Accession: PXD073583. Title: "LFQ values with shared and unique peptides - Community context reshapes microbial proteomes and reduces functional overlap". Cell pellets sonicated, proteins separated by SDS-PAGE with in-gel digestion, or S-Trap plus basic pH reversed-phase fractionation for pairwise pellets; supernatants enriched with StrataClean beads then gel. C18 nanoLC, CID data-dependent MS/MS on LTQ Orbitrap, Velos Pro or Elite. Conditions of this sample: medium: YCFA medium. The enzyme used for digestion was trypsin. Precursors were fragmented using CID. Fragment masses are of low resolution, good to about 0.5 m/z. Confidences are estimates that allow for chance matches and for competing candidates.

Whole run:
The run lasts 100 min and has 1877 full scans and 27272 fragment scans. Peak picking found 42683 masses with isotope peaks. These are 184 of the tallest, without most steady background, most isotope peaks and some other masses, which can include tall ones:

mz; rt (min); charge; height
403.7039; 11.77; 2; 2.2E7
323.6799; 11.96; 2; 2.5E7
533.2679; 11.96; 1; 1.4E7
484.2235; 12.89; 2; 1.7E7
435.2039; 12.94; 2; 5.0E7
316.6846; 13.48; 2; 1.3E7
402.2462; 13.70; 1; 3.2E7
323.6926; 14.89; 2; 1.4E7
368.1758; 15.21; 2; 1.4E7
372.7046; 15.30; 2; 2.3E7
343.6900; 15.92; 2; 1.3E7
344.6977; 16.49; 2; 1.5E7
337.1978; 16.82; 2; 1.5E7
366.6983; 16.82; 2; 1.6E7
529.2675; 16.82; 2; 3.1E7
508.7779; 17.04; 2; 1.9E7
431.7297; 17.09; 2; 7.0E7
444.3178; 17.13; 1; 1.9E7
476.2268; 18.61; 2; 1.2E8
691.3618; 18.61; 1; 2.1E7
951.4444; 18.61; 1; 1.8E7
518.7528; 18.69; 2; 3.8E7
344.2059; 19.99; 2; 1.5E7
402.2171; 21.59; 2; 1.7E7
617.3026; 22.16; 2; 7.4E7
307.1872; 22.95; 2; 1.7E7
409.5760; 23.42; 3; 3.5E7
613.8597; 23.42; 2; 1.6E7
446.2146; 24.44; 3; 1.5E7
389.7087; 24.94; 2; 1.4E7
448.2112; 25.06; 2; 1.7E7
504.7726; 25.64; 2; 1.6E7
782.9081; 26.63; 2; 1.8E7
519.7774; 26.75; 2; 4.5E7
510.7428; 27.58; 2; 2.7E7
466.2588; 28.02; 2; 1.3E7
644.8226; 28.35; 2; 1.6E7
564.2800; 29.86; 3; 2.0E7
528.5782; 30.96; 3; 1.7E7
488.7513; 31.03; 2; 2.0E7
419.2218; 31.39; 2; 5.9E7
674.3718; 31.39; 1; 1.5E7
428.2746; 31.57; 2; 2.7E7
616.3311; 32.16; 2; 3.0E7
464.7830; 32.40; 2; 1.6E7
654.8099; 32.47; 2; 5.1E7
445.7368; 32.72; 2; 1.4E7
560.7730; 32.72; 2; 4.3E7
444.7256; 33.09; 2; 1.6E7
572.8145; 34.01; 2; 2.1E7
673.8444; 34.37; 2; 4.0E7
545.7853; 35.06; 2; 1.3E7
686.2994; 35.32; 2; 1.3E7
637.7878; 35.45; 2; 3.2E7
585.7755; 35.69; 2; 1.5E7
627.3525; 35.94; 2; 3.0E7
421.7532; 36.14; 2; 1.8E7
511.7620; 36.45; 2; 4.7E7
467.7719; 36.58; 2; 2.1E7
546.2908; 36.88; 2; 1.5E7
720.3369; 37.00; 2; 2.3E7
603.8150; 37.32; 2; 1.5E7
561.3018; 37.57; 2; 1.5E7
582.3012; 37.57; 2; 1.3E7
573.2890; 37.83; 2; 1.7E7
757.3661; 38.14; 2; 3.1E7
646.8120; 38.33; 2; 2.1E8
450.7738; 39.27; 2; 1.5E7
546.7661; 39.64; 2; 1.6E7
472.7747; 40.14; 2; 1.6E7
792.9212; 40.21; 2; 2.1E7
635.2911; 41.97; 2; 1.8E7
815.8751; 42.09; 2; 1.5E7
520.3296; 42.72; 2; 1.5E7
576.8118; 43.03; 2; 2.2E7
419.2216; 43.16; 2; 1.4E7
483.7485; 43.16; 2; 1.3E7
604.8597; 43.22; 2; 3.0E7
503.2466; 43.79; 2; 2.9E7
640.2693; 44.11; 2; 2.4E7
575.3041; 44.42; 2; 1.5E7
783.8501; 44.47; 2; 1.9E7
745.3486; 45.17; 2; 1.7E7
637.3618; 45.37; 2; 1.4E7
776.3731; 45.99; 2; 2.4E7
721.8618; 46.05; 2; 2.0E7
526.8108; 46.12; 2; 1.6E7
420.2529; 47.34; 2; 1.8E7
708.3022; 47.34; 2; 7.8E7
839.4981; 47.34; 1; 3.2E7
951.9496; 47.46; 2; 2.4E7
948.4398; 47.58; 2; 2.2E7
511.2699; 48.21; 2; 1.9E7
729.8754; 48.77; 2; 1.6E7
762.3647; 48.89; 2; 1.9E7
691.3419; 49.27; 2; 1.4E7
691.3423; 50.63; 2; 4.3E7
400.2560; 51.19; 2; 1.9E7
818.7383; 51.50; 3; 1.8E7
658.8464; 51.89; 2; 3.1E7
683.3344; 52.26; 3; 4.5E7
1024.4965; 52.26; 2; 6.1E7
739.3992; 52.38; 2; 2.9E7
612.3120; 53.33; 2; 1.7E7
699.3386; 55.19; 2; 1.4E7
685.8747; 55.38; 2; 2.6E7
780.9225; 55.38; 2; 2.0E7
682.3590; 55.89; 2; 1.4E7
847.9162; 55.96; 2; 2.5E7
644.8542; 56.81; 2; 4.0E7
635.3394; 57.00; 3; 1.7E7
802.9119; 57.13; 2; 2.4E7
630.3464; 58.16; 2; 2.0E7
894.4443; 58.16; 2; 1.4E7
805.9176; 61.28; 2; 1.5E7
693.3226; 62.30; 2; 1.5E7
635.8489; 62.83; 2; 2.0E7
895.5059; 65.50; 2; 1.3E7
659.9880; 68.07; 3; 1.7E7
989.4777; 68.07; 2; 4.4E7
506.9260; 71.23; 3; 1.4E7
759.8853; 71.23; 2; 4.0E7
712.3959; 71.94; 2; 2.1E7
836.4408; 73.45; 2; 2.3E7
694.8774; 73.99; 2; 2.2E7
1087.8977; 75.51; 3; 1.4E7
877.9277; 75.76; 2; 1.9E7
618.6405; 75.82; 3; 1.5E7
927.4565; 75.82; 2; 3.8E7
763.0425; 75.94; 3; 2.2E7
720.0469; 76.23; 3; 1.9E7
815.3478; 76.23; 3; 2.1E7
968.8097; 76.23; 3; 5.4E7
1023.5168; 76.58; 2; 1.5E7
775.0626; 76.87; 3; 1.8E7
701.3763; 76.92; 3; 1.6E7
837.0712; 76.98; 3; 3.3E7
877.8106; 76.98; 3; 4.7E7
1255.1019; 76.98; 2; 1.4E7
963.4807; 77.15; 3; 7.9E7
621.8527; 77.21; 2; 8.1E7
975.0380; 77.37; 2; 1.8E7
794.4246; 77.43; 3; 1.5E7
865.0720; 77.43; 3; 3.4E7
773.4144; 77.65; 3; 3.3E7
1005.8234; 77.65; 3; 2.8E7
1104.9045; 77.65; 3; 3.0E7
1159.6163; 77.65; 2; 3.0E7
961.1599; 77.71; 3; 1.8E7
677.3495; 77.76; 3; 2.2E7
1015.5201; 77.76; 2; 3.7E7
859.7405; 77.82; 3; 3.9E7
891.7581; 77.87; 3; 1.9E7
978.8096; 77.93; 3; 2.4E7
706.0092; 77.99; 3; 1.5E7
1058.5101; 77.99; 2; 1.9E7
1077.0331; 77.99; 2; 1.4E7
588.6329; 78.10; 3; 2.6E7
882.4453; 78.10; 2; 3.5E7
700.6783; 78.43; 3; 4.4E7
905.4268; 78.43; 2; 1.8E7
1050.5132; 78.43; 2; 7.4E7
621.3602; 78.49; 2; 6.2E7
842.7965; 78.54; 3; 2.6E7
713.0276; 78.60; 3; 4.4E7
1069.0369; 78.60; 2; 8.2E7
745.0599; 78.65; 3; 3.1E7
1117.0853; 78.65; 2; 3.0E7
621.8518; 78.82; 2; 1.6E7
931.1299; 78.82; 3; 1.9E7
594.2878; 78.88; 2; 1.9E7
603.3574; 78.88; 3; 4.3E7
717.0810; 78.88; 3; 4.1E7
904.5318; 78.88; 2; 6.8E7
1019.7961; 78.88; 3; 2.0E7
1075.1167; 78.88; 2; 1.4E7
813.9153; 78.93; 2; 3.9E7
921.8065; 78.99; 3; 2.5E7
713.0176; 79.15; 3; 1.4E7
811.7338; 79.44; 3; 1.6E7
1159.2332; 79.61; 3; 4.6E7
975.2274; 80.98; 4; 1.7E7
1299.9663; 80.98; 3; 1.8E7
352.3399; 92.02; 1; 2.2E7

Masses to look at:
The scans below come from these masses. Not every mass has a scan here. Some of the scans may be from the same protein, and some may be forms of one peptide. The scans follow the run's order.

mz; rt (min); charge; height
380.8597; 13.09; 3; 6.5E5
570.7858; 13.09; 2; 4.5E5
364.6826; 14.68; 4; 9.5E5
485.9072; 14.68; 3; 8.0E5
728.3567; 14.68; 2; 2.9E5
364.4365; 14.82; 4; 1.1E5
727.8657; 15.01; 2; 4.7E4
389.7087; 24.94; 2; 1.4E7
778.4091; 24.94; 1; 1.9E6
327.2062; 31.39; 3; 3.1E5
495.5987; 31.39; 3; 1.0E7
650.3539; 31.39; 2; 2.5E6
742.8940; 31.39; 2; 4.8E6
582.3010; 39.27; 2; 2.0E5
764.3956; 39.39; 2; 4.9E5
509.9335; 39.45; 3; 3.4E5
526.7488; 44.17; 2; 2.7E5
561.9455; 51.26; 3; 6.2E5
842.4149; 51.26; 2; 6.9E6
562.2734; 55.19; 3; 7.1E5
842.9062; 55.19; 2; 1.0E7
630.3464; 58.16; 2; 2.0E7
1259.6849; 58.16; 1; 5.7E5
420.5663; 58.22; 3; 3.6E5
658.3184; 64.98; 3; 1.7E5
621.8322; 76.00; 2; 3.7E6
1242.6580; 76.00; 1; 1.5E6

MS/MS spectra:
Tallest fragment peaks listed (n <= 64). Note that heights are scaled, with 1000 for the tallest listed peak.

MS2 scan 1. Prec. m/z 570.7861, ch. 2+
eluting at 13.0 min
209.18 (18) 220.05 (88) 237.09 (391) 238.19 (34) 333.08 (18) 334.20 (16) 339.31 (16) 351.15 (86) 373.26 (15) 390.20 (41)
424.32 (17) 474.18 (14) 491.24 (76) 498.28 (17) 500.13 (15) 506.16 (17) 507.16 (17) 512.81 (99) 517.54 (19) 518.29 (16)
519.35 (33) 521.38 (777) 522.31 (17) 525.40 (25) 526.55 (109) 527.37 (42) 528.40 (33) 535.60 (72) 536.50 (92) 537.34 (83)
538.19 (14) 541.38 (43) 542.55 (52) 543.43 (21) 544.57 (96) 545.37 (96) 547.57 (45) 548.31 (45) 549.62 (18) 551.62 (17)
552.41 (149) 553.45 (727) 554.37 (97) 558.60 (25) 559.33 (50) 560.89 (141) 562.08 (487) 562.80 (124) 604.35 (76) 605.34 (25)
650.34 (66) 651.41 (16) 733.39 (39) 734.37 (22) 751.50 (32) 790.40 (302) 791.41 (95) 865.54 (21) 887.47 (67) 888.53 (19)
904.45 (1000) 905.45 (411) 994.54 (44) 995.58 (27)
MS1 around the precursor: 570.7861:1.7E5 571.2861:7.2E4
First choice: VHNGEITNEK (almost certain)
Protein: Glucose-6-phosphate isomerase (pgi, A0A1M5WR47, Butyrivibrio fibrisolvens)
Peaks accounted for:
ion	m/z
y8	904.45
y9(2+)	521.38
p-H2O(2+)	562.08
y8 13C	905.45
b2	237.09
y7	790.40
y7 13C	791.41
b3	351.15
y5	604.35
y4	491.24
y8-NH3	887.47
b6	650.34
b9	994.54
b5-H2O	519.35
b7	751.50
b9 13C	995.58
y5 13C	605.34
b8	865.54
y8-NH3 13C	888.53
b6 13C	651.41

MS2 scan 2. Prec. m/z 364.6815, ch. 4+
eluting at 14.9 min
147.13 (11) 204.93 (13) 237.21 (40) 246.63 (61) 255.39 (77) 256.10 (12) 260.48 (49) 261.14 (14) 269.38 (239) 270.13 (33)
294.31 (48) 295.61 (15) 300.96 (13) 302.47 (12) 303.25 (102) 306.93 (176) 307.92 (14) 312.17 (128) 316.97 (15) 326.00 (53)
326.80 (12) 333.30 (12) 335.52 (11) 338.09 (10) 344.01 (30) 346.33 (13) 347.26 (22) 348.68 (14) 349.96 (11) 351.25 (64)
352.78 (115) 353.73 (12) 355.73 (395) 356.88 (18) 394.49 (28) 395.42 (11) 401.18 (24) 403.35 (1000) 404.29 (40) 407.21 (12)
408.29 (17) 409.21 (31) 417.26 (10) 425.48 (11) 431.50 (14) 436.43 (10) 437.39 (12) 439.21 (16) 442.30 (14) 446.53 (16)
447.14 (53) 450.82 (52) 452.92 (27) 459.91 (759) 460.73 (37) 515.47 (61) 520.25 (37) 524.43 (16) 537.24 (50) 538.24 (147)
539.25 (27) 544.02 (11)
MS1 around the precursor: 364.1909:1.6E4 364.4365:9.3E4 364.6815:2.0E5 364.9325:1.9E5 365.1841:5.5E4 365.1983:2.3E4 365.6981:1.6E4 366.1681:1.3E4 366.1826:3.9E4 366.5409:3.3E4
First choice: VHN(deam)GEITNEKGEK (highly likely)
Protein: Glucose-6-phosphate isomerase (pgi, A0A1M5WR47, Butyrivibrio fibrisolvens)
Peaks accounted for:
ion	m/z
y7(2+)	403.35
y8(2+)	459.91
y7(3+)	269.38
y8(3+)	306.93
b5	538.24
y6(2+)	352.78
b2	237.21
b5-H2O	520.25
b4	409.21
b5 13C	539.25

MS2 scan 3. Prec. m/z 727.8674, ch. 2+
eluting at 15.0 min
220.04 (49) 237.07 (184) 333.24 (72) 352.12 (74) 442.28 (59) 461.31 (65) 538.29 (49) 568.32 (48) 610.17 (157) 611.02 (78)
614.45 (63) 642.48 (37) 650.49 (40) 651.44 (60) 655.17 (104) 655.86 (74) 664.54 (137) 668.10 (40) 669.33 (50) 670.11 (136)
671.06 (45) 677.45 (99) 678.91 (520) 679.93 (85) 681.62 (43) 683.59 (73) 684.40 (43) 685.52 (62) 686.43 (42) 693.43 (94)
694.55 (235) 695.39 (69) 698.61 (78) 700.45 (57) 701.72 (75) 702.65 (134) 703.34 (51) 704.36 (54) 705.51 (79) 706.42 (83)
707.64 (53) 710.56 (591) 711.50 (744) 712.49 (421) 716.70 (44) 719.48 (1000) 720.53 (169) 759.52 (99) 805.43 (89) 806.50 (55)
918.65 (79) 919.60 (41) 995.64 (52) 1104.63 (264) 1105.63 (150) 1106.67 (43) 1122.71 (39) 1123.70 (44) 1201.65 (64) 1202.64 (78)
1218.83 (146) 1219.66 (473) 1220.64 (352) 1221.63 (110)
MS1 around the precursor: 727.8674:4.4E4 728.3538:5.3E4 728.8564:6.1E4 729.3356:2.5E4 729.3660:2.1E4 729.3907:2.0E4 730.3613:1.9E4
Against scan 1, this peptide measures about 314.16 Da heavier. Recurring here: scan 1's b2 and b6. Shifted by that mass: that scan's y4 to 805.43 (y7 here), y5 to 918.65 (y8 here), y7 to 1104.63 (y10 here), y8 to 1218.83 (y11 here).
First choice: VHNGEITNEKGEK (almost certain)
Protein: Glucose-6-phosphate isomerase (pgi, A0A1M5WR47, Butyrivibrio fibrisolvens)
Peaks accounted for:
ion	m/z
y10	1104.63
b2	237.07
y11(2+)	610.17
y11	1218.83
b12(2+)	655.17
y7	805.43
y8	918.65
y4	461.31
y11-NH3	1201.65
y7 13C	806.50
y6	704.36
y8 13C	919.60
b6	650.49
b10	1122.71

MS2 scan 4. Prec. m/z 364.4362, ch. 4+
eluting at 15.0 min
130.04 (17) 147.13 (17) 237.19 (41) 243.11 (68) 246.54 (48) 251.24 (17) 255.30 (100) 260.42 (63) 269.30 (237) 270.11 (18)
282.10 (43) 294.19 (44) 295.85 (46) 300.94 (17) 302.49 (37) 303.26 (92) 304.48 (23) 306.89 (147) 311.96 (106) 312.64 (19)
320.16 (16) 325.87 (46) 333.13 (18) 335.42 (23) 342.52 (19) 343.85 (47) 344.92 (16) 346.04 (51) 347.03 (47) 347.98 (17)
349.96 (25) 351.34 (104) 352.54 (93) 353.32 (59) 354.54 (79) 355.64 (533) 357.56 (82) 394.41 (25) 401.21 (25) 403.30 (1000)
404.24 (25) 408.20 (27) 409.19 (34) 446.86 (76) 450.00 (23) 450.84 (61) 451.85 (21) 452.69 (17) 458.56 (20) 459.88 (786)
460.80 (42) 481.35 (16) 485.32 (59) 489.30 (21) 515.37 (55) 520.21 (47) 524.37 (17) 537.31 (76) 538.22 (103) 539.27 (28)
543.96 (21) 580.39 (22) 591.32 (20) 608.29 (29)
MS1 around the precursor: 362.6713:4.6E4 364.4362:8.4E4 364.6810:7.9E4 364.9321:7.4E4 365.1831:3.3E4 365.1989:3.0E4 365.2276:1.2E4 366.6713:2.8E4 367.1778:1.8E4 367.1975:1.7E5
Against scan 2, this peptide measures about 0.98 Da lighter. Recurring here: scan 2's b2, y7(2+), y8(2+) and y8(3+).
First choice: VHNGEITNEKGEK (almost certain)
Protein: Glucose-6-phosphate isomerase (pgi, A0A1M5WR47, Butyrivibrio fibrisolvens)
Peaks accounted for:
ion	m/z
y7(2+)	403.30
y8(2+)	459.88
b5(2+) or y7(3+)	269.30
y8(3+)	306.89
b3	351.34
b5	537.31
b2	237.19
b4	408.20

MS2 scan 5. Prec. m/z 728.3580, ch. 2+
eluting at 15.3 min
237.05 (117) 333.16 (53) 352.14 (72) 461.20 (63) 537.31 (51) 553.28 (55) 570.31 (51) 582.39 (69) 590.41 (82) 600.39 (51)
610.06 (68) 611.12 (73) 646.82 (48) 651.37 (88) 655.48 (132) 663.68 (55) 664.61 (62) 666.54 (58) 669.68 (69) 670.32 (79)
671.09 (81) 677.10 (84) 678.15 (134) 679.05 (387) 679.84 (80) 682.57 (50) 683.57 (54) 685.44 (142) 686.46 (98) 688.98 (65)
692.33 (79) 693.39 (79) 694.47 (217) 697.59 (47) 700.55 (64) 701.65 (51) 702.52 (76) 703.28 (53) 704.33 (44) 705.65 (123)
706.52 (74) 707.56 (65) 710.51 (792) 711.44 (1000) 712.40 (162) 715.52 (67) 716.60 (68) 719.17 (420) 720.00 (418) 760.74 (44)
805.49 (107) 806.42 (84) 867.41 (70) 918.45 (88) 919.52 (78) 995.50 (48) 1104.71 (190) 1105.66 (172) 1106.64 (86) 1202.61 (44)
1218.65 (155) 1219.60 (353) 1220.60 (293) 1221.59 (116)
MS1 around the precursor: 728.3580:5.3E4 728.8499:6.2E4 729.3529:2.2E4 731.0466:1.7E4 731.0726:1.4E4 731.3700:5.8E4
Relative to scan 3, this peptide measures about 0.98 Da heavier. Recurring here: that scan's b2, b12(2+), y4, y7, y8 and y10.
First choice: VHN(deam)GEITNEKGEK (highly likely)
Protein: Glucose-6-phosphate isomerase (pgi, A0A1M5WR47, Butyrivibrio fibrisolvens)
Peaks accounted for:
ion	m/z
p-H2O(2+)	719.17
y12(2+)	679.05
y11	1219.60
y11 13C	1220.60
y10	1104.71
b12(2+)	655.48
b2	237.05
y7	805.49
y8	918.45
b6	651.37
y5	590.41
b3	352.14
y4	461.20
y3	333.16
b9	995.50
y11-NH3	1202.61

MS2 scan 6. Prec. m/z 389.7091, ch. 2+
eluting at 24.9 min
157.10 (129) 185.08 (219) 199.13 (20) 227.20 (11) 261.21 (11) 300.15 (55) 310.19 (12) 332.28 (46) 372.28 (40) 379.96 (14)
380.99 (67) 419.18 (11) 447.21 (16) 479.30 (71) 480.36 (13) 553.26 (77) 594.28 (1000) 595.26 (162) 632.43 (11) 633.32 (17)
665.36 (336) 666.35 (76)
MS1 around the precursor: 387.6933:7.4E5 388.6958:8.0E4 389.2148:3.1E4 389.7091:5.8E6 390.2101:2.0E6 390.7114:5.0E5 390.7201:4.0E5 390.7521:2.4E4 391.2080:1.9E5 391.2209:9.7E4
First choice: IADFANK (almost certain)
Protein: Glucose-6-phosphate isomerase (pgi, A0A1M5WR47, Butyrivibrio fibrisolvens)
Peaks accounted for:
ion	m/z
y5	594.28
y6	665.36
b2	185.08
y5 13C	595.26
a2	157.10
y6 13C	666.35
y4	479.30
b3	300.15
y3	332.28
b4	447.21
y4 13C	480.36
y2	261.21

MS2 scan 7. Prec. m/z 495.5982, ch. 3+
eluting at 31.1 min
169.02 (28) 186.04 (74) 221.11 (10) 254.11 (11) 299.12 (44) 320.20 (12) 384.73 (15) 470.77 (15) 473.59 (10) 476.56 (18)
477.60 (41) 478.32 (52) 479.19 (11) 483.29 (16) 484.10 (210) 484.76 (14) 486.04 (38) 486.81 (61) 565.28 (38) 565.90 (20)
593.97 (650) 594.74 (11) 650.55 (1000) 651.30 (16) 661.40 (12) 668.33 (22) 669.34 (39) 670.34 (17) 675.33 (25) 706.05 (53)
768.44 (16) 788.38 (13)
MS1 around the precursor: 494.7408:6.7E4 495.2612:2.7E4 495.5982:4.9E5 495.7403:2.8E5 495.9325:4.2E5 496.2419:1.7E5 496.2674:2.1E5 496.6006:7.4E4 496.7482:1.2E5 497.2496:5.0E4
First choice: GQLGGDVVADGVNKR (highly likely)
Protein: Glucose-6-phosphate isomerase (pgi, A0A1M5WR47, Butyrivibrio fibrisolvens)
Peaks accounted for:
ion	m/z
y13(2+)	650.55
y12(2+)	593.97
b2	186.04
b3	299.12
y11(2+)	565.28
b2-NH3	169.02

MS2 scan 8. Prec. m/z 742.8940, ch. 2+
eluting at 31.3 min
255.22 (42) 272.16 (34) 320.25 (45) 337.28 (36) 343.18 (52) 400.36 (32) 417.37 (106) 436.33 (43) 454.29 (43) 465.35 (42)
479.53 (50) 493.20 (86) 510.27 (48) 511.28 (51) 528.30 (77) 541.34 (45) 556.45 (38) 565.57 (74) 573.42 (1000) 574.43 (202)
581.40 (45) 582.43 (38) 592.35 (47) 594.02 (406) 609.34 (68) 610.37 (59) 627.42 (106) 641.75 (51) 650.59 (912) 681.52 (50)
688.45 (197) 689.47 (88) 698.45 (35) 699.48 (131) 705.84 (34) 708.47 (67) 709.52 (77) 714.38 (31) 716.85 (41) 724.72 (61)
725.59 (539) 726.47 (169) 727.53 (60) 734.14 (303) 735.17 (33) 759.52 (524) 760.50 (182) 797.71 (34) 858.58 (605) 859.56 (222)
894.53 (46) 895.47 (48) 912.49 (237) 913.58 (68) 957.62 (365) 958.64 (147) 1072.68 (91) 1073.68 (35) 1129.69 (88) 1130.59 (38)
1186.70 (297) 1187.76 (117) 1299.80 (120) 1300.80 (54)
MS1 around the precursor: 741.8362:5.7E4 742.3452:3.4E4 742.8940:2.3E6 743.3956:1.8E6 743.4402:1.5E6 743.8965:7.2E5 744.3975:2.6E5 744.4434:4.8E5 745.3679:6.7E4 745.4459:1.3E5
Same neutral mass as scan 7, in a different charge state and at about the same time. Shared peaks include scan 7's y11(2+), y12(2+) and y13(2+).
First choice: GQLGGDVVADGVNKR (almost certain)
Protein: Glucose-6-phosphate isomerase (pgi, A0A1M5WR47, Butyrivibrio fibrisolvens)
Peaks accounted for:
ion	m/z
y5	573.42
y13(2+)	650.59
y8	858.58
y7	759.52
y12(2+)	594.02
y9	957.62
p-H2O(2+)	734.14
y12	1186.70
b10	912.49
y8 13C	859.56
y5 13C	574.43
y6	688.45
y7 13C	760.50
b8	726.47
y9 13C	958.64
y13	1299.80
y12 13C	1187.76
y3	417.37
b7	627.42
y10	1072.68
y6 13C	689.47
y11	1129.69
b6	528.30
b8-NH3	709.52
y11(2+)	565.57
b10 13C	913.58
b7-H2O	609.34
b8-H2O	708.47
b8 13C	727.53
y13 13C	1300.80
b6-NH3	511.28
y9(2+)	479.53
b6-H2O	510.27
b10-NH3	895.47
b10-H2O	894.53
y11 13C	1130.59
a8	698.45
y10 13C	1073.68
y3-NH3	400.36

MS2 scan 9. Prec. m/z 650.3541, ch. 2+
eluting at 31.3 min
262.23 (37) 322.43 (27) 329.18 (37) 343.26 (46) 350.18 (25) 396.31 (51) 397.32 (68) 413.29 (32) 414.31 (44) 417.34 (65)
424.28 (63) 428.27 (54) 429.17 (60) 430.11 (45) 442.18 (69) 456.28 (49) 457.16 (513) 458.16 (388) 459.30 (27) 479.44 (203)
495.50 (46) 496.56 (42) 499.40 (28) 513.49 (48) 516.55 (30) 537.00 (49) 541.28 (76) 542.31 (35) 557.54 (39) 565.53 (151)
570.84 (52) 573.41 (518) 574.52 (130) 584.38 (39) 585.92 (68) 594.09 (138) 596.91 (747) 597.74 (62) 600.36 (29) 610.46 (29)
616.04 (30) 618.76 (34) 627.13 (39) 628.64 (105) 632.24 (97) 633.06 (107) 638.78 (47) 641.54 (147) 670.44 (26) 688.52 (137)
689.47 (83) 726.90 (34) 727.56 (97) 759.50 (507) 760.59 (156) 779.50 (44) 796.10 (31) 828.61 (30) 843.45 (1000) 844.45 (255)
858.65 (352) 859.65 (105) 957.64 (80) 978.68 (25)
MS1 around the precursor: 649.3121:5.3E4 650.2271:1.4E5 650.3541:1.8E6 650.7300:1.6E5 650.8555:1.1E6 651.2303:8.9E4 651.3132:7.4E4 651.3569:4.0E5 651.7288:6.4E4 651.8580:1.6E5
Compared with scan 8, this peptide measures about 185.08 Da lighter. The two peak together, so the shorter may have broken off the longer in the ion source. Recurring here: scan 8's y5, y6, y7, y8, y9, y9(2+), y11(2+) and y12(2+). Moved by the same mass: scan 8's b6 to 343.26 (b4 here), b7 to 442.18 (b5 here), b8 to 541.28 (b6 here), b10 to 727.56 (b8 here).
First choice: LGGDVVADGVNKR (almost certain)
Protein: Glucose-6-phosphate isomerase (pgi, A0A1M5WR47, Butyrivibrio fibrisolvens)
Peaks accounted for:
ion	m/z
y5	573.41
y7	759.50
y8	858.65
y9(2+)	479.44
y7 13C	760.59
y11(2+)	565.53
p-H2O(2+)	641.54
y12(2+)	594.09
y6	688.52
y5 13C	574.52
y8 13C	859.65
b8	727.56
y9	957.64
b6	541.28
b5	442.18
y3	417.34
b5-H2O	424.28
b4	343.26
a5	414.31
b6 13C	542.31
y4	516.55
y4-NH3	499.40
y6-H2O	670.44

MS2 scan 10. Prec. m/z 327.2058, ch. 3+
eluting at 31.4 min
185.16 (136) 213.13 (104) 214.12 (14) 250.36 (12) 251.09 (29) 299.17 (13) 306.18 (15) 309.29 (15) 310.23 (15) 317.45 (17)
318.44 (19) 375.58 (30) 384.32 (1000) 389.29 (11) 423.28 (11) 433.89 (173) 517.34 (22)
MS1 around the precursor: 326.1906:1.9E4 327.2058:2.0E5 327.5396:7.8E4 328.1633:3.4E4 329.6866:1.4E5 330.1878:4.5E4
First choice: LVLHQLTR (highly likely)
Protein: Glucose-6-phosphate isomerase (pgi, A0A1M5WR47, Butyrivibrio fibrisolvens)
Peaks accounted for:
ion	m/z
y6(2+)	384.32
y7(2+)	433.89
a2	185.16
b2	213.13
y4	517.34

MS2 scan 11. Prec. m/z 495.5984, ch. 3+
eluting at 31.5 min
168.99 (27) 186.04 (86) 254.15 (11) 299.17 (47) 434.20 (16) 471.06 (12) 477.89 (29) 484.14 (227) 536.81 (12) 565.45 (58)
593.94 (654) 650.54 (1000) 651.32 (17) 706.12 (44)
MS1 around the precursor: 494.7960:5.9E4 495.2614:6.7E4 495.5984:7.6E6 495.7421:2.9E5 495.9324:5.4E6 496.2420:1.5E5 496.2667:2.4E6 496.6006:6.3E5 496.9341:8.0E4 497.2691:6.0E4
Same neutral mass as scan 8, at another charge and at about the same time. Shared peaks include scan 8's y11(2+), y12(2+) and y13(2+).
First choice: GQLGGDVVADGVNKR (highly likely)
Protein: Glucose-6-phosphate isomerase (pgi, A0A1M5WR47, Butyrivibrio fibrisolvens)
Peaks accounted for:
ion	m/z
y13(2+)	650.54
y12(2+)	593.94
b2	186.04
y11(2+)	565.45
b3	299.17
b2-NH3	168.99

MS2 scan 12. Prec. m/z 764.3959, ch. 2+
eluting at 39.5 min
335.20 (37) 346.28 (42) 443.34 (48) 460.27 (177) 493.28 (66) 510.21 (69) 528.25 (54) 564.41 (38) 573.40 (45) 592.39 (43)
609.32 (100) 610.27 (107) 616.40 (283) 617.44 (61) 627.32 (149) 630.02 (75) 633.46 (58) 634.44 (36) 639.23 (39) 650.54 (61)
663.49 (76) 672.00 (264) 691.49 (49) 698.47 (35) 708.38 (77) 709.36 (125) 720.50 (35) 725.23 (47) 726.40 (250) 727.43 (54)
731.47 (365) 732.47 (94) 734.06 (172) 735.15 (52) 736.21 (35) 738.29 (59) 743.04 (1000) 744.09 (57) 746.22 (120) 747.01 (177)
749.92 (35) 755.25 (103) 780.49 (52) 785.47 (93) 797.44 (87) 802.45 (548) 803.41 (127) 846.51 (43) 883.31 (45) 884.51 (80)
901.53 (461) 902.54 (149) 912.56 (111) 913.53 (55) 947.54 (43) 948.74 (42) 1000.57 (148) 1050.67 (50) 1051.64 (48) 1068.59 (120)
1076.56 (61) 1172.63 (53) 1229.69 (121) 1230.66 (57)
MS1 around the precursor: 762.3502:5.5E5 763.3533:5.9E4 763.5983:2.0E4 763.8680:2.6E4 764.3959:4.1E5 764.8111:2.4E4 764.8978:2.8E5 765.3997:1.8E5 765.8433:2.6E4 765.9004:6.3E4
Relative to scan 8, this peptide measures about 43.00 Da heavier. The peaks in common include that scan's b6, b7, b8 and b10. Moved by the same mass: that scan's y3 to 460.27, y5 to 616.40, y6 to 731.47, y7 to 802.45, y8 to 901.53.
First choice: GQLGGDVVADGVNK(carb)R (highly likely)
Protein: Glucose-6-phosphate isomerase (pgi, A0A1M5WR47, Butyrivibrio fibrisolvens)
Peaks accounted for:
ion	m/z
y7	802.45
y8	901.53
y6	731.47
y5	616.40
y13(2+)	672.00
b8	726.40
y3	460.27
b7	627.32
y8 13C	902.54
y9	1000.57
y7 13C	803.41
b8-NH3	709.36
y12	1229.69
b12	1068.59
b10	912.56
b7-NH3	610.27
p-H2O(2+)	755.25
b7-H2O	609.32
y6 13C	732.47
y7-NH3	785.47
b9	797.44
y8-NH3 or a10	884.51
b8-H2O	708.38
b6-H2O	510.21
y5 13C	617.44
y12 13C	1230.66
b10 13C	913.53
b8 13C	727.43
b6	528.25
y11	1172.63
b9-NH3	780.49
b12-H2O	1050.67
y3-NH3	443.34
y2	346.28

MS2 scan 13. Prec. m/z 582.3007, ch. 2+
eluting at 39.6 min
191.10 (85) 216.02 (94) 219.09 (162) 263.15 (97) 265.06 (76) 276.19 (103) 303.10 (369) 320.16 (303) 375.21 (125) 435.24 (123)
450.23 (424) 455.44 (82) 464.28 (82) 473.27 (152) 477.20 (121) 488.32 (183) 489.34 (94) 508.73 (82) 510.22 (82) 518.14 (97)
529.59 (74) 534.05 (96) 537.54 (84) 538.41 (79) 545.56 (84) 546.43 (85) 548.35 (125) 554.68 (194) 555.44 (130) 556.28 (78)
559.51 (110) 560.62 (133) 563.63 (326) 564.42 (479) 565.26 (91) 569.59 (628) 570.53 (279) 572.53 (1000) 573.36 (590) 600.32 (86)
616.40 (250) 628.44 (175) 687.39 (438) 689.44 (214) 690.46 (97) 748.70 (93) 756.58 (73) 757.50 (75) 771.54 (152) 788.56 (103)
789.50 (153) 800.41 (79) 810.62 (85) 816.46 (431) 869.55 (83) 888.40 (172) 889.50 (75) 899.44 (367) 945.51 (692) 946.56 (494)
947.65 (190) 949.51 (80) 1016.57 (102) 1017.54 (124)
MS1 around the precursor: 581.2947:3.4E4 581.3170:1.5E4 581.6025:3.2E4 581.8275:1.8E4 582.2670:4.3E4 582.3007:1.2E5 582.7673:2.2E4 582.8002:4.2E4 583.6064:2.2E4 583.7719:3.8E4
First choice: FAEEAQLVEK (almost certain)
Protein: Glucose-6-phosphate isomerase (pgi, A0A1M5WR47, Butyrivibrio fibrisolvens)
Peaks accounted for:
ion	m/z
y8	945.51
y8 13C	946.56
y6	687.39
y7	816.46
a3	320.16
y5	616.40
y4	488.32
b8	888.40
b2	219.09
b7	789.50
y8(2+)	473.27
b5	548.35
y3	375.21
b9	1017.54
b4	477.20
y2	276.19
y9	1016.57
a2	191.10
y9(2+)	508.73
b8 13C	889.50

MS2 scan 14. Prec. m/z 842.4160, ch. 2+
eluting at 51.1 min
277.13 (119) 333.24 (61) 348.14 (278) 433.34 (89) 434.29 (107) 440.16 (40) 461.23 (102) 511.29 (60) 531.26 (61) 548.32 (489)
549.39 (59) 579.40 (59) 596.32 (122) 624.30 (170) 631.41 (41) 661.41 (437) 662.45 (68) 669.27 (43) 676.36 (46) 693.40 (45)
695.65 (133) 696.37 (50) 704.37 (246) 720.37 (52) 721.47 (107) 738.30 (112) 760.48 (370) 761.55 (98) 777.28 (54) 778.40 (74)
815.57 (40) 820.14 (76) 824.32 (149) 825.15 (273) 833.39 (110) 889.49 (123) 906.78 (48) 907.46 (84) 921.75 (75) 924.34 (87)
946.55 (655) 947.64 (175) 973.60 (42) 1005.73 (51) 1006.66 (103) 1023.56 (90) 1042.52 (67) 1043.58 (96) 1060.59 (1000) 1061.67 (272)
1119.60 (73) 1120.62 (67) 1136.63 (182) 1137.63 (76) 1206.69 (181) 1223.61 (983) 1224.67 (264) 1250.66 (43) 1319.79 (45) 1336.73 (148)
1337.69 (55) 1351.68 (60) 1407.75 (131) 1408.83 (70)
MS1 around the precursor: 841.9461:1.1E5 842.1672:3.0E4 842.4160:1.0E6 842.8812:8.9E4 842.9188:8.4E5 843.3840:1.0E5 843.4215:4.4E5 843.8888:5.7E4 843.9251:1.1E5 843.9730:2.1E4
First choice: FEALYNGEVINTGEK (almost certain)
Protein: Glucose-6-phosphate isomerase (pgi, A0A1M5WR47, Butyrivibrio fibrisolvens)
Peaks accounted for:
ion	m/z
y10	1060.59
y11	1223.61
y9	946.55
y5	548.32
y6	661.41
y7	760.48
b3	348.14
y10 13C	1061.67
y11 13C	1224.67
y13(2+)	704.37
b10	1136.63
y11-NH3	1206.69
y9 13C	947.64
b5	624.30
y12	1336.73
y13	1407.75
y8	889.49
a5	596.32
b2	277.13
b6	738.30
p-H2O(2+)	833.39
b6-NH3	721.47
y4	434.29
b4	461.23
y7 13C	761.55
y10-NH3	1043.58
b9	1023.56
a4	433.34
b8	924.34
b8-NH3	907.46
b10 13C	1137.63
b7-NH3	778.40
b10-NH3	1119.60
y6 13C	662.45
y10-H2O	1042.52
y5-NH3	531.26
y3	333.24
b12	1351.68
y5 13C	549.39
y12 13C	1337.69
b7-H2O	777.28
b6-H2O	720.37
y12-NH3	1319.79
b11	1250.66

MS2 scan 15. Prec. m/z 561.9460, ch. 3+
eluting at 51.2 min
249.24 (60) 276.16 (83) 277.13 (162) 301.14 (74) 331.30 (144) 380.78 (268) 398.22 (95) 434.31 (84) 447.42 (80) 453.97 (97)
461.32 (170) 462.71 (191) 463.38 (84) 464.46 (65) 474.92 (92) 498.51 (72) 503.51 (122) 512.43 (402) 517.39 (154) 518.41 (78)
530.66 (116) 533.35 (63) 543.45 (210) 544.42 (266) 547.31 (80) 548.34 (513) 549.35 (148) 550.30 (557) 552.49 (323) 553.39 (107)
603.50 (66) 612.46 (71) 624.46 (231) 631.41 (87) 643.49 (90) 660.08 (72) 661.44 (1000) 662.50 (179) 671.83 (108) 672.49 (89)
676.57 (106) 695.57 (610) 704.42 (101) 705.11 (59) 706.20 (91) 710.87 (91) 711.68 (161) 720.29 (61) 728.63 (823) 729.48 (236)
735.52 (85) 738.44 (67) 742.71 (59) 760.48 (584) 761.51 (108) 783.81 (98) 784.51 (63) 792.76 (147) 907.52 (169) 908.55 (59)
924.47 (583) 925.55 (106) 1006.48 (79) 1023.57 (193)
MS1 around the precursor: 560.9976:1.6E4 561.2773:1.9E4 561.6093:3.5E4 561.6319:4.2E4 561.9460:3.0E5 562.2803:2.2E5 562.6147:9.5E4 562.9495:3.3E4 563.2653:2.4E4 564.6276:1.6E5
Same neutral mass as scan 14, at another charge and at about the same time. The peaks in common include that scan's b6, b8, b9, y4, y5, y6, y7 and y13(2+).
First choice: FEALYNGEVINTGEK (almost certain)
Protein: Glucose-6-phosphate isomerase (pgi, A0A1M5WR47, Butyrivibrio fibrisolvens)
Peaks accounted for:
ion	m/z
y6	661.44
y7	760.48
b8	924.47
y5	548.34
b9(2+)	512.43
y7(2+)	380.78
b5	624.46
b9	1023.57
b8(2+)	462.71
y6 13C	662.50
b4	461.32
b2	277.13
y5 13C	549.35
y6(2+)	331.30
b9-H2O(2+)	503.51
y7 13C	761.51
b8 13C	925.55
b12(2+)	676.57
y13(2+)	704.42
b8-H2O(2+)	453.97
b7(2+)	398.22
y4	434.31
y2	276.16
b9-NH3	1006.48
y12-H2O(2+)	660.08
y11(2+)	612.46
b6	738.44
y11-H2O(2+)	603.50
a2	249.24

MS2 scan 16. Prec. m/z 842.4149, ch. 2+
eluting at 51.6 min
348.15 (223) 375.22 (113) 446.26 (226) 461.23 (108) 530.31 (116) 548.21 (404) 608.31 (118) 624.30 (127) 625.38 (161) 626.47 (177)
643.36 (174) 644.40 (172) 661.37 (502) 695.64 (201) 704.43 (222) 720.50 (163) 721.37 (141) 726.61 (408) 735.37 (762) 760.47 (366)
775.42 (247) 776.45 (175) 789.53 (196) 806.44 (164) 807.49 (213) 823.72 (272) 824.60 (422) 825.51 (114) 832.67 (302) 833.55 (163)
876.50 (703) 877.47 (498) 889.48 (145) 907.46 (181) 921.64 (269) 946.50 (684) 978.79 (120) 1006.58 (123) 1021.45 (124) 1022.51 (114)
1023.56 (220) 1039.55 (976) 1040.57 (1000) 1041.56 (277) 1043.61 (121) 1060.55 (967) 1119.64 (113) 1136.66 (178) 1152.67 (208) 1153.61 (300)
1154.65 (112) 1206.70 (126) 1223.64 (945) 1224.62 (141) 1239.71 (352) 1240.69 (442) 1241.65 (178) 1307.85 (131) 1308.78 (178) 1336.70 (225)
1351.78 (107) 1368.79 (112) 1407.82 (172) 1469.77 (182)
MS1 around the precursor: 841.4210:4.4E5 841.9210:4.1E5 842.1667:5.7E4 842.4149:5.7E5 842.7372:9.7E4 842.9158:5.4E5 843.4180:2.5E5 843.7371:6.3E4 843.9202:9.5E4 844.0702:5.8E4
Same neutral mass as scan 15, at another charge and at about the same time. The peaks in common include scan 15's b4, b5, b9, y5, y6, y7 and y13(2+).
First choice: FEALYNGEVINTGEK (almost certain)
Protein: Glucose-6-phosphate isomerase (pgi, A0A1M5WR47, Butyrivibrio fibrisolvens)
Peaks accounted for:
ion	m/z
y10	1060.55
y11	1223.64
y9	946.50
y6	661.37
y5	548.21
y7	760.47
y12	1336.70
b3	348.15
y13(2+)	704.43
b9	1023.56
b8-NH3	907.46
b10	1136.66
y6-H2O	643.36
y13	1407.82
y8	889.48
y11 13C	1224.62
b5	624.30
y5-H2O	530.31
b10-NH3	1119.64
b4	461.23
b12	1351.78

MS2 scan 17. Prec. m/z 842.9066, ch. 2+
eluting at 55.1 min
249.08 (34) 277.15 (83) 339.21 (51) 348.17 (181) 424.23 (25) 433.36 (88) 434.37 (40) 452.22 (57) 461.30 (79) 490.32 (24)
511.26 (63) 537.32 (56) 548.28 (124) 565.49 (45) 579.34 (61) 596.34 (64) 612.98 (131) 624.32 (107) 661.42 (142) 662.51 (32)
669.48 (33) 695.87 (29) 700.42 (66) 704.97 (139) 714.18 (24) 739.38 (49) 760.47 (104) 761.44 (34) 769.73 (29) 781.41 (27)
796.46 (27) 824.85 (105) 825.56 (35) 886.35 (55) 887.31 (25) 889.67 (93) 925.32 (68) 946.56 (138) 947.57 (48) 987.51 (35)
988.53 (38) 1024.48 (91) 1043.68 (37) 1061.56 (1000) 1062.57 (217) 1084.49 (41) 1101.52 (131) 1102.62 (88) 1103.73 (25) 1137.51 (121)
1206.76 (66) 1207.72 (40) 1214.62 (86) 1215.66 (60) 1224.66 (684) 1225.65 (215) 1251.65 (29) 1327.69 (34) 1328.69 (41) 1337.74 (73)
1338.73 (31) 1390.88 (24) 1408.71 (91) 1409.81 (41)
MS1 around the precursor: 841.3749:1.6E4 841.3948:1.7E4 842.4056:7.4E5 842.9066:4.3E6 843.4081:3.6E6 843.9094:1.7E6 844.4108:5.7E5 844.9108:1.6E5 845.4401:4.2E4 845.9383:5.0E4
Against scan 14, the neutral mass is about 0.98 Da heavier. Shared peaks include that scan's b3, b4, b5, y5, y6, y7, y8 and y9.
First choice: FEALYN(deam)GEVINTGEK (almost certain)
Protein: Glucose-6-phosphate isomerase (pgi, A0A1M5WR47, Butyrivibrio fibrisolvens)
Peaks accounted for:
ion	m/z
y10	1061.56
y11	1224.66
y10 13C	1062.57
y11 13C	1225.65
b3	348.17
y6	661.42
y13(2+)	704.97
y9	946.56
y11(2+)	612.98
y5	548.28
b10	1137.51
b5	624.32
y7	760.47
y8	889.67
y13	1408.71
b9	1024.48
a4	433.36
b2	277.15
b4	461.30
y12	1337.74
b8	925.32
a5	596.34
b6	739.38
y9 13C	947.57
y10-H2O	1043.68
a2	249.08
y7 13C	761.44
y12(2+)	669.48
y6 13C	662.51
y12 13C	1338.73
b11	1251.65
b7	796.46

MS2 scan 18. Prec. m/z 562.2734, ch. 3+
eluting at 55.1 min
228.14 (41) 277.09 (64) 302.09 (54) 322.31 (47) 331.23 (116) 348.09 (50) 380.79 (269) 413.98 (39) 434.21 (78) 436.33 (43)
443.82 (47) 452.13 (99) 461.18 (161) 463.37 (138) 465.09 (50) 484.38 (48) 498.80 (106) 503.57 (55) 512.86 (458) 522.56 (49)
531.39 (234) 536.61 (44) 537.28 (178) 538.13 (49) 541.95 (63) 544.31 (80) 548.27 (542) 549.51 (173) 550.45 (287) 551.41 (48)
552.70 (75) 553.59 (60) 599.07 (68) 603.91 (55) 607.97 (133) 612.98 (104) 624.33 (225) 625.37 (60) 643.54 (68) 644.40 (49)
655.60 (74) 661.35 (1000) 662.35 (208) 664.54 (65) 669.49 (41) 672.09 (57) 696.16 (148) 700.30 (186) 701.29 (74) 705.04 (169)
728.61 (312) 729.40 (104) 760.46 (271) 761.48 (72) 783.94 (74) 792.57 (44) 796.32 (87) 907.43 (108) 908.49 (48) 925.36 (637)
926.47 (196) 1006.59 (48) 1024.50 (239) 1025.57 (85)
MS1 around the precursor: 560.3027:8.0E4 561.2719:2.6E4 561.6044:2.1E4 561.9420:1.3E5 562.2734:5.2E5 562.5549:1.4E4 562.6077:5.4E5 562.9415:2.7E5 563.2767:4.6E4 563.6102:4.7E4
The same neutral mass as scan 17, in a different charge state and at about the same time. Shared peaks include scan 17's b8, b9, y5, y6, y7, y11(2+), y12(2+) and y13(2+).
First choice: FEALYN(deam)GEVINTGEK (highly likely)
Protein: Glucose-6-phosphate isomerase (pgi, A0A1M5WR47, Butyrivibrio fibrisolvens)
Peaks accounted for:
ion	m/z
y6	661.35
b8	925.36
y5	548.27
b9(2+)	512.86
y7	760.46
y7(2+)	380.79
b9	1024.50
y10(2+)	531.39
b5	624.33
y6 13C	662.35
b8 13C	926.47
y13(2+)	705.04
b4	461.18
b8(2+)	463.37
y6(2+)	331.23
b8-H2O	907.43
y11(2+)	612.98
b7	796.32
b9 13C	1025.57
y4	434.21
y7 13C	761.48
b2	277.09
b5 13C	625.37
b3	348.09
b8-H2O 13C	908.49
y12(2+)	669.49

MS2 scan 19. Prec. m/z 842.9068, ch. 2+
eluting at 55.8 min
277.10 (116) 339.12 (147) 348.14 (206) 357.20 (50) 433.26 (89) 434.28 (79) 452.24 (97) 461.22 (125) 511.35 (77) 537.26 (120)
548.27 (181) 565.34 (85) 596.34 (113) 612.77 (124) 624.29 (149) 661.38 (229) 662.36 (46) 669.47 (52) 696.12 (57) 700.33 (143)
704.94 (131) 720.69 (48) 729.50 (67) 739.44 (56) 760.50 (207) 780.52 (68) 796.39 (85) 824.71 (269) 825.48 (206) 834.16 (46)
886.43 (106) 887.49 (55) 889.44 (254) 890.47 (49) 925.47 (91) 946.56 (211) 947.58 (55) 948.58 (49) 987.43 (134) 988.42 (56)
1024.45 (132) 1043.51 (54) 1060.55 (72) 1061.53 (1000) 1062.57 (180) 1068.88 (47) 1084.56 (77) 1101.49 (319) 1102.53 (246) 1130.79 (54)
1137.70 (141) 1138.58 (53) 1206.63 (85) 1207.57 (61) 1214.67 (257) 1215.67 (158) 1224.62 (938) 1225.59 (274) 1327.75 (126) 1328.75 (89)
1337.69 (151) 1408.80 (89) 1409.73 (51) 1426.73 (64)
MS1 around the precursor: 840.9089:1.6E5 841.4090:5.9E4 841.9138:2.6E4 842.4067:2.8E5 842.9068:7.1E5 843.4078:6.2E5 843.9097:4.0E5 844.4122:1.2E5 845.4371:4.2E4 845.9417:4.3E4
The same precursor as scan 17. The peaks in common include that scan's y9, y10, y11, y11(2+), y12, y12(2+), y13 and y13(2+).
First choice: FEALYN(deam)GEVINTGEK (almost certain)
Protein: Glucose-6-phosphate isomerase (pgi, A0A1M5WR47, Butyrivibrio fibrisolvens)
Peaks accounted for:
ion	m/z
y10	1061.53
y11	1224.62
y11 13C	1225.59
y8	889.44
y6	661.38
y9	946.56
y7	760.50
b3	348.14
y5	548.27
y10 13C	1062.57
y12	1337.69
b5	624.29
b10	1137.70
b9	1024.45
y13(2+)	704.94
b4	461.22
y11(2+)	612.77
b2	277.10
a5	596.34
b8	925.47
a4	433.26
y13	1408.80
b7	796.39
y11-H2O	1206.63
y4	434.28
b6	739.44
y9 13C	947.58
y10-H2O	1043.51
b10 13C	1138.58
y12(2+)	669.47
y8 13C	890.47
y6 13C	662.36
p-H2O(2+)	834.16

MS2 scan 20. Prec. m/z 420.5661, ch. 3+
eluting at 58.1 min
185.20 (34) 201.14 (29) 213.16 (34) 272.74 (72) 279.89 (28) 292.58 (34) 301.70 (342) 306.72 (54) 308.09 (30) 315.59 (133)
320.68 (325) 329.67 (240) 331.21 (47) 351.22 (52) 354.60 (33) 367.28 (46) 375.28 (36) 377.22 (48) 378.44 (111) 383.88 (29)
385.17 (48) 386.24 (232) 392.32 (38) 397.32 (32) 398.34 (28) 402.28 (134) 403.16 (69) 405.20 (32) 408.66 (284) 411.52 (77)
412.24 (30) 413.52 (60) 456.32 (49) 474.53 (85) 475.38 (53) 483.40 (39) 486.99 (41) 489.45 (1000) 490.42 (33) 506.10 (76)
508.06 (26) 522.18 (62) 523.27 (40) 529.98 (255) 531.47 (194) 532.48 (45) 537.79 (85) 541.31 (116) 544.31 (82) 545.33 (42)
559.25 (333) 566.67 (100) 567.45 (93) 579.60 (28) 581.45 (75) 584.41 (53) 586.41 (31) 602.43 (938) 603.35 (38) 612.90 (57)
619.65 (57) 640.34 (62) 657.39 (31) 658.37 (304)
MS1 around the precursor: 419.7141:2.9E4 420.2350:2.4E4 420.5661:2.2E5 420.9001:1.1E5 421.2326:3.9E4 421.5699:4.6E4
First choice: QVDDTVLSALAK (almost certain)
Protein: Glucose-6-phosphate isomerase (pgi, A0A1M5WR47, Butyrivibrio fibrisolvens)
Peaks accounted for:
ion	m/z
y5	489.45
y6	602.43
y6(2+)	301.70
b5	559.25
b6-H2O(2+)	320.68
b6	658.37
b6(2+)	329.67
b7(2+)	386.24
y4	402.28
b5-H2O	541.31
y11(2+)	566.67
y3	331.21
y6 13C	603.35
y5 13C	490.42

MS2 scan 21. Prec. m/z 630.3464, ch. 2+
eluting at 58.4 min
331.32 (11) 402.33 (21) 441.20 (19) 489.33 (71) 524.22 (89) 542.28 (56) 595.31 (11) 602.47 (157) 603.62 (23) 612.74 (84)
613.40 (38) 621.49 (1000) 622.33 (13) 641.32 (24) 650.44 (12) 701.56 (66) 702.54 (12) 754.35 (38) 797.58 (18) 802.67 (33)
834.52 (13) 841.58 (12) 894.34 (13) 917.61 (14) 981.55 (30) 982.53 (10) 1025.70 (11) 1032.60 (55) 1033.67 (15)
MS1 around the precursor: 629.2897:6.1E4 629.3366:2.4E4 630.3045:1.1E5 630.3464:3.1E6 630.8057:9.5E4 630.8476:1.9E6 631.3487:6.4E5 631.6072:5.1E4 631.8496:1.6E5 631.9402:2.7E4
Same neutral mass as scan 20, in a different charge state and at about the same time. Recurring here: that scan's y3, y4, y5 and y6.
First choice: QVDDTVLSALAK (almost certain)
Protein: Glucose-6-phosphate isomerase (pgi, A0A1M5WR47, Butyrivibrio fibrisolvens)
Peaks accounted for:
ion	m/z
p-H2O(2+)	621.49
y6	602.47
y5	489.33
y7	701.56
b5-NH3	542.28
y10	1032.60
b7-NH3	754.35
y8	802.67
b6-NH3	641.32
y6 13C	603.62
y4	402.33
b4-NH3	441.20
y10 13C	1033.67
y7 13C	702.54
y3	331.32

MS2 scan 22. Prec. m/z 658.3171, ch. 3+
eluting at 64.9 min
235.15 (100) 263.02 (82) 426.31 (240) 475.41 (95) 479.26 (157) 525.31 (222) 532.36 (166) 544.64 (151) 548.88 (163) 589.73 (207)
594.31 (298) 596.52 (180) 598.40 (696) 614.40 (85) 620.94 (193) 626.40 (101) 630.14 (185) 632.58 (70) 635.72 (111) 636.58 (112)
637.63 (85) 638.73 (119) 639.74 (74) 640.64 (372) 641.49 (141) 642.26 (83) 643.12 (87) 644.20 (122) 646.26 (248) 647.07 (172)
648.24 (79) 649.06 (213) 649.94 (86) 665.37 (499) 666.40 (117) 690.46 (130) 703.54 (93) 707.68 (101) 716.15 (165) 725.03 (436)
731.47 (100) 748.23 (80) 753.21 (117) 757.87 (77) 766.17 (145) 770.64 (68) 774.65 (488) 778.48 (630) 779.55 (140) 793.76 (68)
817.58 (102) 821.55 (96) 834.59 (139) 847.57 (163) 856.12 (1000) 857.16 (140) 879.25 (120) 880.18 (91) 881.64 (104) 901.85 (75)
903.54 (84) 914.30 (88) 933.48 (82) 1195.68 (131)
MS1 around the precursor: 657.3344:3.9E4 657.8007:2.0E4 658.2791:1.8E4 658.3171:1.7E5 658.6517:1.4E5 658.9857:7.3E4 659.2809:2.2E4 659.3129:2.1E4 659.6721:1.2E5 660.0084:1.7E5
Compared with scan 6, the neutral mass is about 1194.53 Da heavier. Recurring here: that scan's y4, y5 and y6.
First choice: DFYVEQQNK(carb)IADFANK (more likely than not)
Protein: Glucose-6-phosphate isomerase (pgi, A0A1M5WR47, Butyrivibrio fibrisolvens), if the peptide is right
Peaks accounted for:
ion	m/z
y14(2+)	856.12
b9(2+)	598.40
y7	778.48
y6	665.37
y13(2+)	774.65
y12(2+)	725.03
y5	594.31
b3	426.31
b4	525.31
y10(2+)	596.52
y9(2+)	532.36
y4	479.26
y7 13C	779.55
b9	1195.68
b11(2+)	690.46
y6 13C	666.40
a2	235.15
b13(2+)	821.55
y8(2+)	475.41
b15(2+)	914.30
b12(2+)	748.23

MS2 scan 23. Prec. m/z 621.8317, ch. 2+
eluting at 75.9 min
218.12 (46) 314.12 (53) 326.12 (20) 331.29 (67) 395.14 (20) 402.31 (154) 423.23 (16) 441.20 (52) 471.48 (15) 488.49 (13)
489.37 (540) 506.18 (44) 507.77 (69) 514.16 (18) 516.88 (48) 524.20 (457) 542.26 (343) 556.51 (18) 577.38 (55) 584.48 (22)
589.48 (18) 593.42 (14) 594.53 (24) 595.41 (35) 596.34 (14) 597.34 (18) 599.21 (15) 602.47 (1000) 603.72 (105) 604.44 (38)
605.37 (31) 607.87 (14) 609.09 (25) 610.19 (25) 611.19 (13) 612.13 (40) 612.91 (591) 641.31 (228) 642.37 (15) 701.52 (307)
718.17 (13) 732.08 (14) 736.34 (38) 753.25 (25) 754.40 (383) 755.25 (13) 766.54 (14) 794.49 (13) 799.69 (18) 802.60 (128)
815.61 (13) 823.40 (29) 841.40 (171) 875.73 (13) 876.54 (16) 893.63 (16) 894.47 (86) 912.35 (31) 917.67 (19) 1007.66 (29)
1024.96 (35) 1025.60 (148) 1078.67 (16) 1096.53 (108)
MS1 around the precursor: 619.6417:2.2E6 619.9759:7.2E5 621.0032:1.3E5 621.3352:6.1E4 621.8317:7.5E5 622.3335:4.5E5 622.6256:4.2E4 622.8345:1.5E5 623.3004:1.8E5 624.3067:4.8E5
Against scan 20, the neutral mass is about 17.03 Da lighter. Recurring here: scan 20's y3, y4, y5 and y6. Shifted by that mass: scan 20's b5 to 542.26, b6 to 641.31.
First choice: (pyro)-QVDDTVLSALAK (almost certain)
Protein: Glucose-6-phosphate isomerase (pgi, A0A1M5WR47, Butyrivibrio fibrisolvens)
Peaks accounted for:
ion	m/z
y6	602.47
p-H2O(2+)	612.91
y5	489.37
b5-H2O	524.20
b7	754.40
b5	542.26
y7	701.52
b6	641.31
b8	841.40
y4	402.31
b10	1025.60
y8	802.60
b11	1096.53
b9-H2O	894.47
y10-H2O(2+)	507.77
y3	331.29
b4	441.20
y10(2+)	516.88
y2	218.12
b7-H2O	736.34
b9	912.35
b8-H2O	823.40
b10-H2O	1007.66
y6-H2O	584.48
b3	326.12
b6 13C	642.37
b7 13C	755.25

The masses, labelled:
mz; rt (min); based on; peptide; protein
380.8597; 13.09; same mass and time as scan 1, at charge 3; VHNGEITNEK; pgi
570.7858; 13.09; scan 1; VHNGEITNEK; pgi
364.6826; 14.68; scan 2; VHN(deam)GEITNEKGEK; pgi
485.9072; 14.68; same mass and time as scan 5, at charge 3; VHN(deam)GEITNEKGEK; pgi
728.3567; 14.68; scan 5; VHN(deam)GEITNEKGEK; pgi
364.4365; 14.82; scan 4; VHNGEITNEKGEK; pgi
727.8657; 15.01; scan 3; VHNGEITNEKGEK; pgi
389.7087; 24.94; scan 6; IADFANK; pgi
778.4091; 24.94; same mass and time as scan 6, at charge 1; IADFANK; pgi
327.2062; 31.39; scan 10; LVLHQLTR; pgi
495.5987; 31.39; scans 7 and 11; GQLGGDVVADGVNKR; pgi
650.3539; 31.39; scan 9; LGGDVVADGVNKR; pgi
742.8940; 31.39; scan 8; GQLGGDVVADGVNKR; pgi
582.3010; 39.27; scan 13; FAEEAQLVEK; pgi
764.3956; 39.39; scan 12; GQLGGDVVADGVNK(carb)R; pgi
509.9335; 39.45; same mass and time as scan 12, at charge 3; GQLGGDVVADGVNK(carb)R; pgi
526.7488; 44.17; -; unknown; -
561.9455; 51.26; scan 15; FEALYNGEVINTGEK; pgi
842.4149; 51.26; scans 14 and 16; FEALYNGEVINTGEK; pgi
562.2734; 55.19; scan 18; FEALYN(deam)GEVINTGEK; pgi
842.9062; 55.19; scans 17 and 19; FEALYN(deam)GEVINTGEK; pgi
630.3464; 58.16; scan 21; QVDDTVLSALAK; pgi
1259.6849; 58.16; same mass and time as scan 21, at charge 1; QVDDTVLSALAK; pgi
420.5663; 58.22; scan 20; QVDDTVLSALAK; pgi
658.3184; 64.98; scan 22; DFYVEQQNK(carb)IADFANK (uncertain); pgi, if the peptide is right
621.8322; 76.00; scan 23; (pyro)-QVDDTVLSALAK; pgi
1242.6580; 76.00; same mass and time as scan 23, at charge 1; (pyro)-QVDDTVLSALAK; pgi

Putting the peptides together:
- Scans 1, 2, 3, 4, 5, 6, 7, 8, 9, 10, 11, 12, 13, 14, 15, 16, 17, 18, 19, 20, 21 and 23: 9 peptides of Glucose-6-phosphate isomerase (pgi, A0A1M5WR47, Butyrivibrio fibrisolvens). These scans cover residues 57-93, 95-117 and 127-146 of its 527 residues. Scan 22 may belong here too.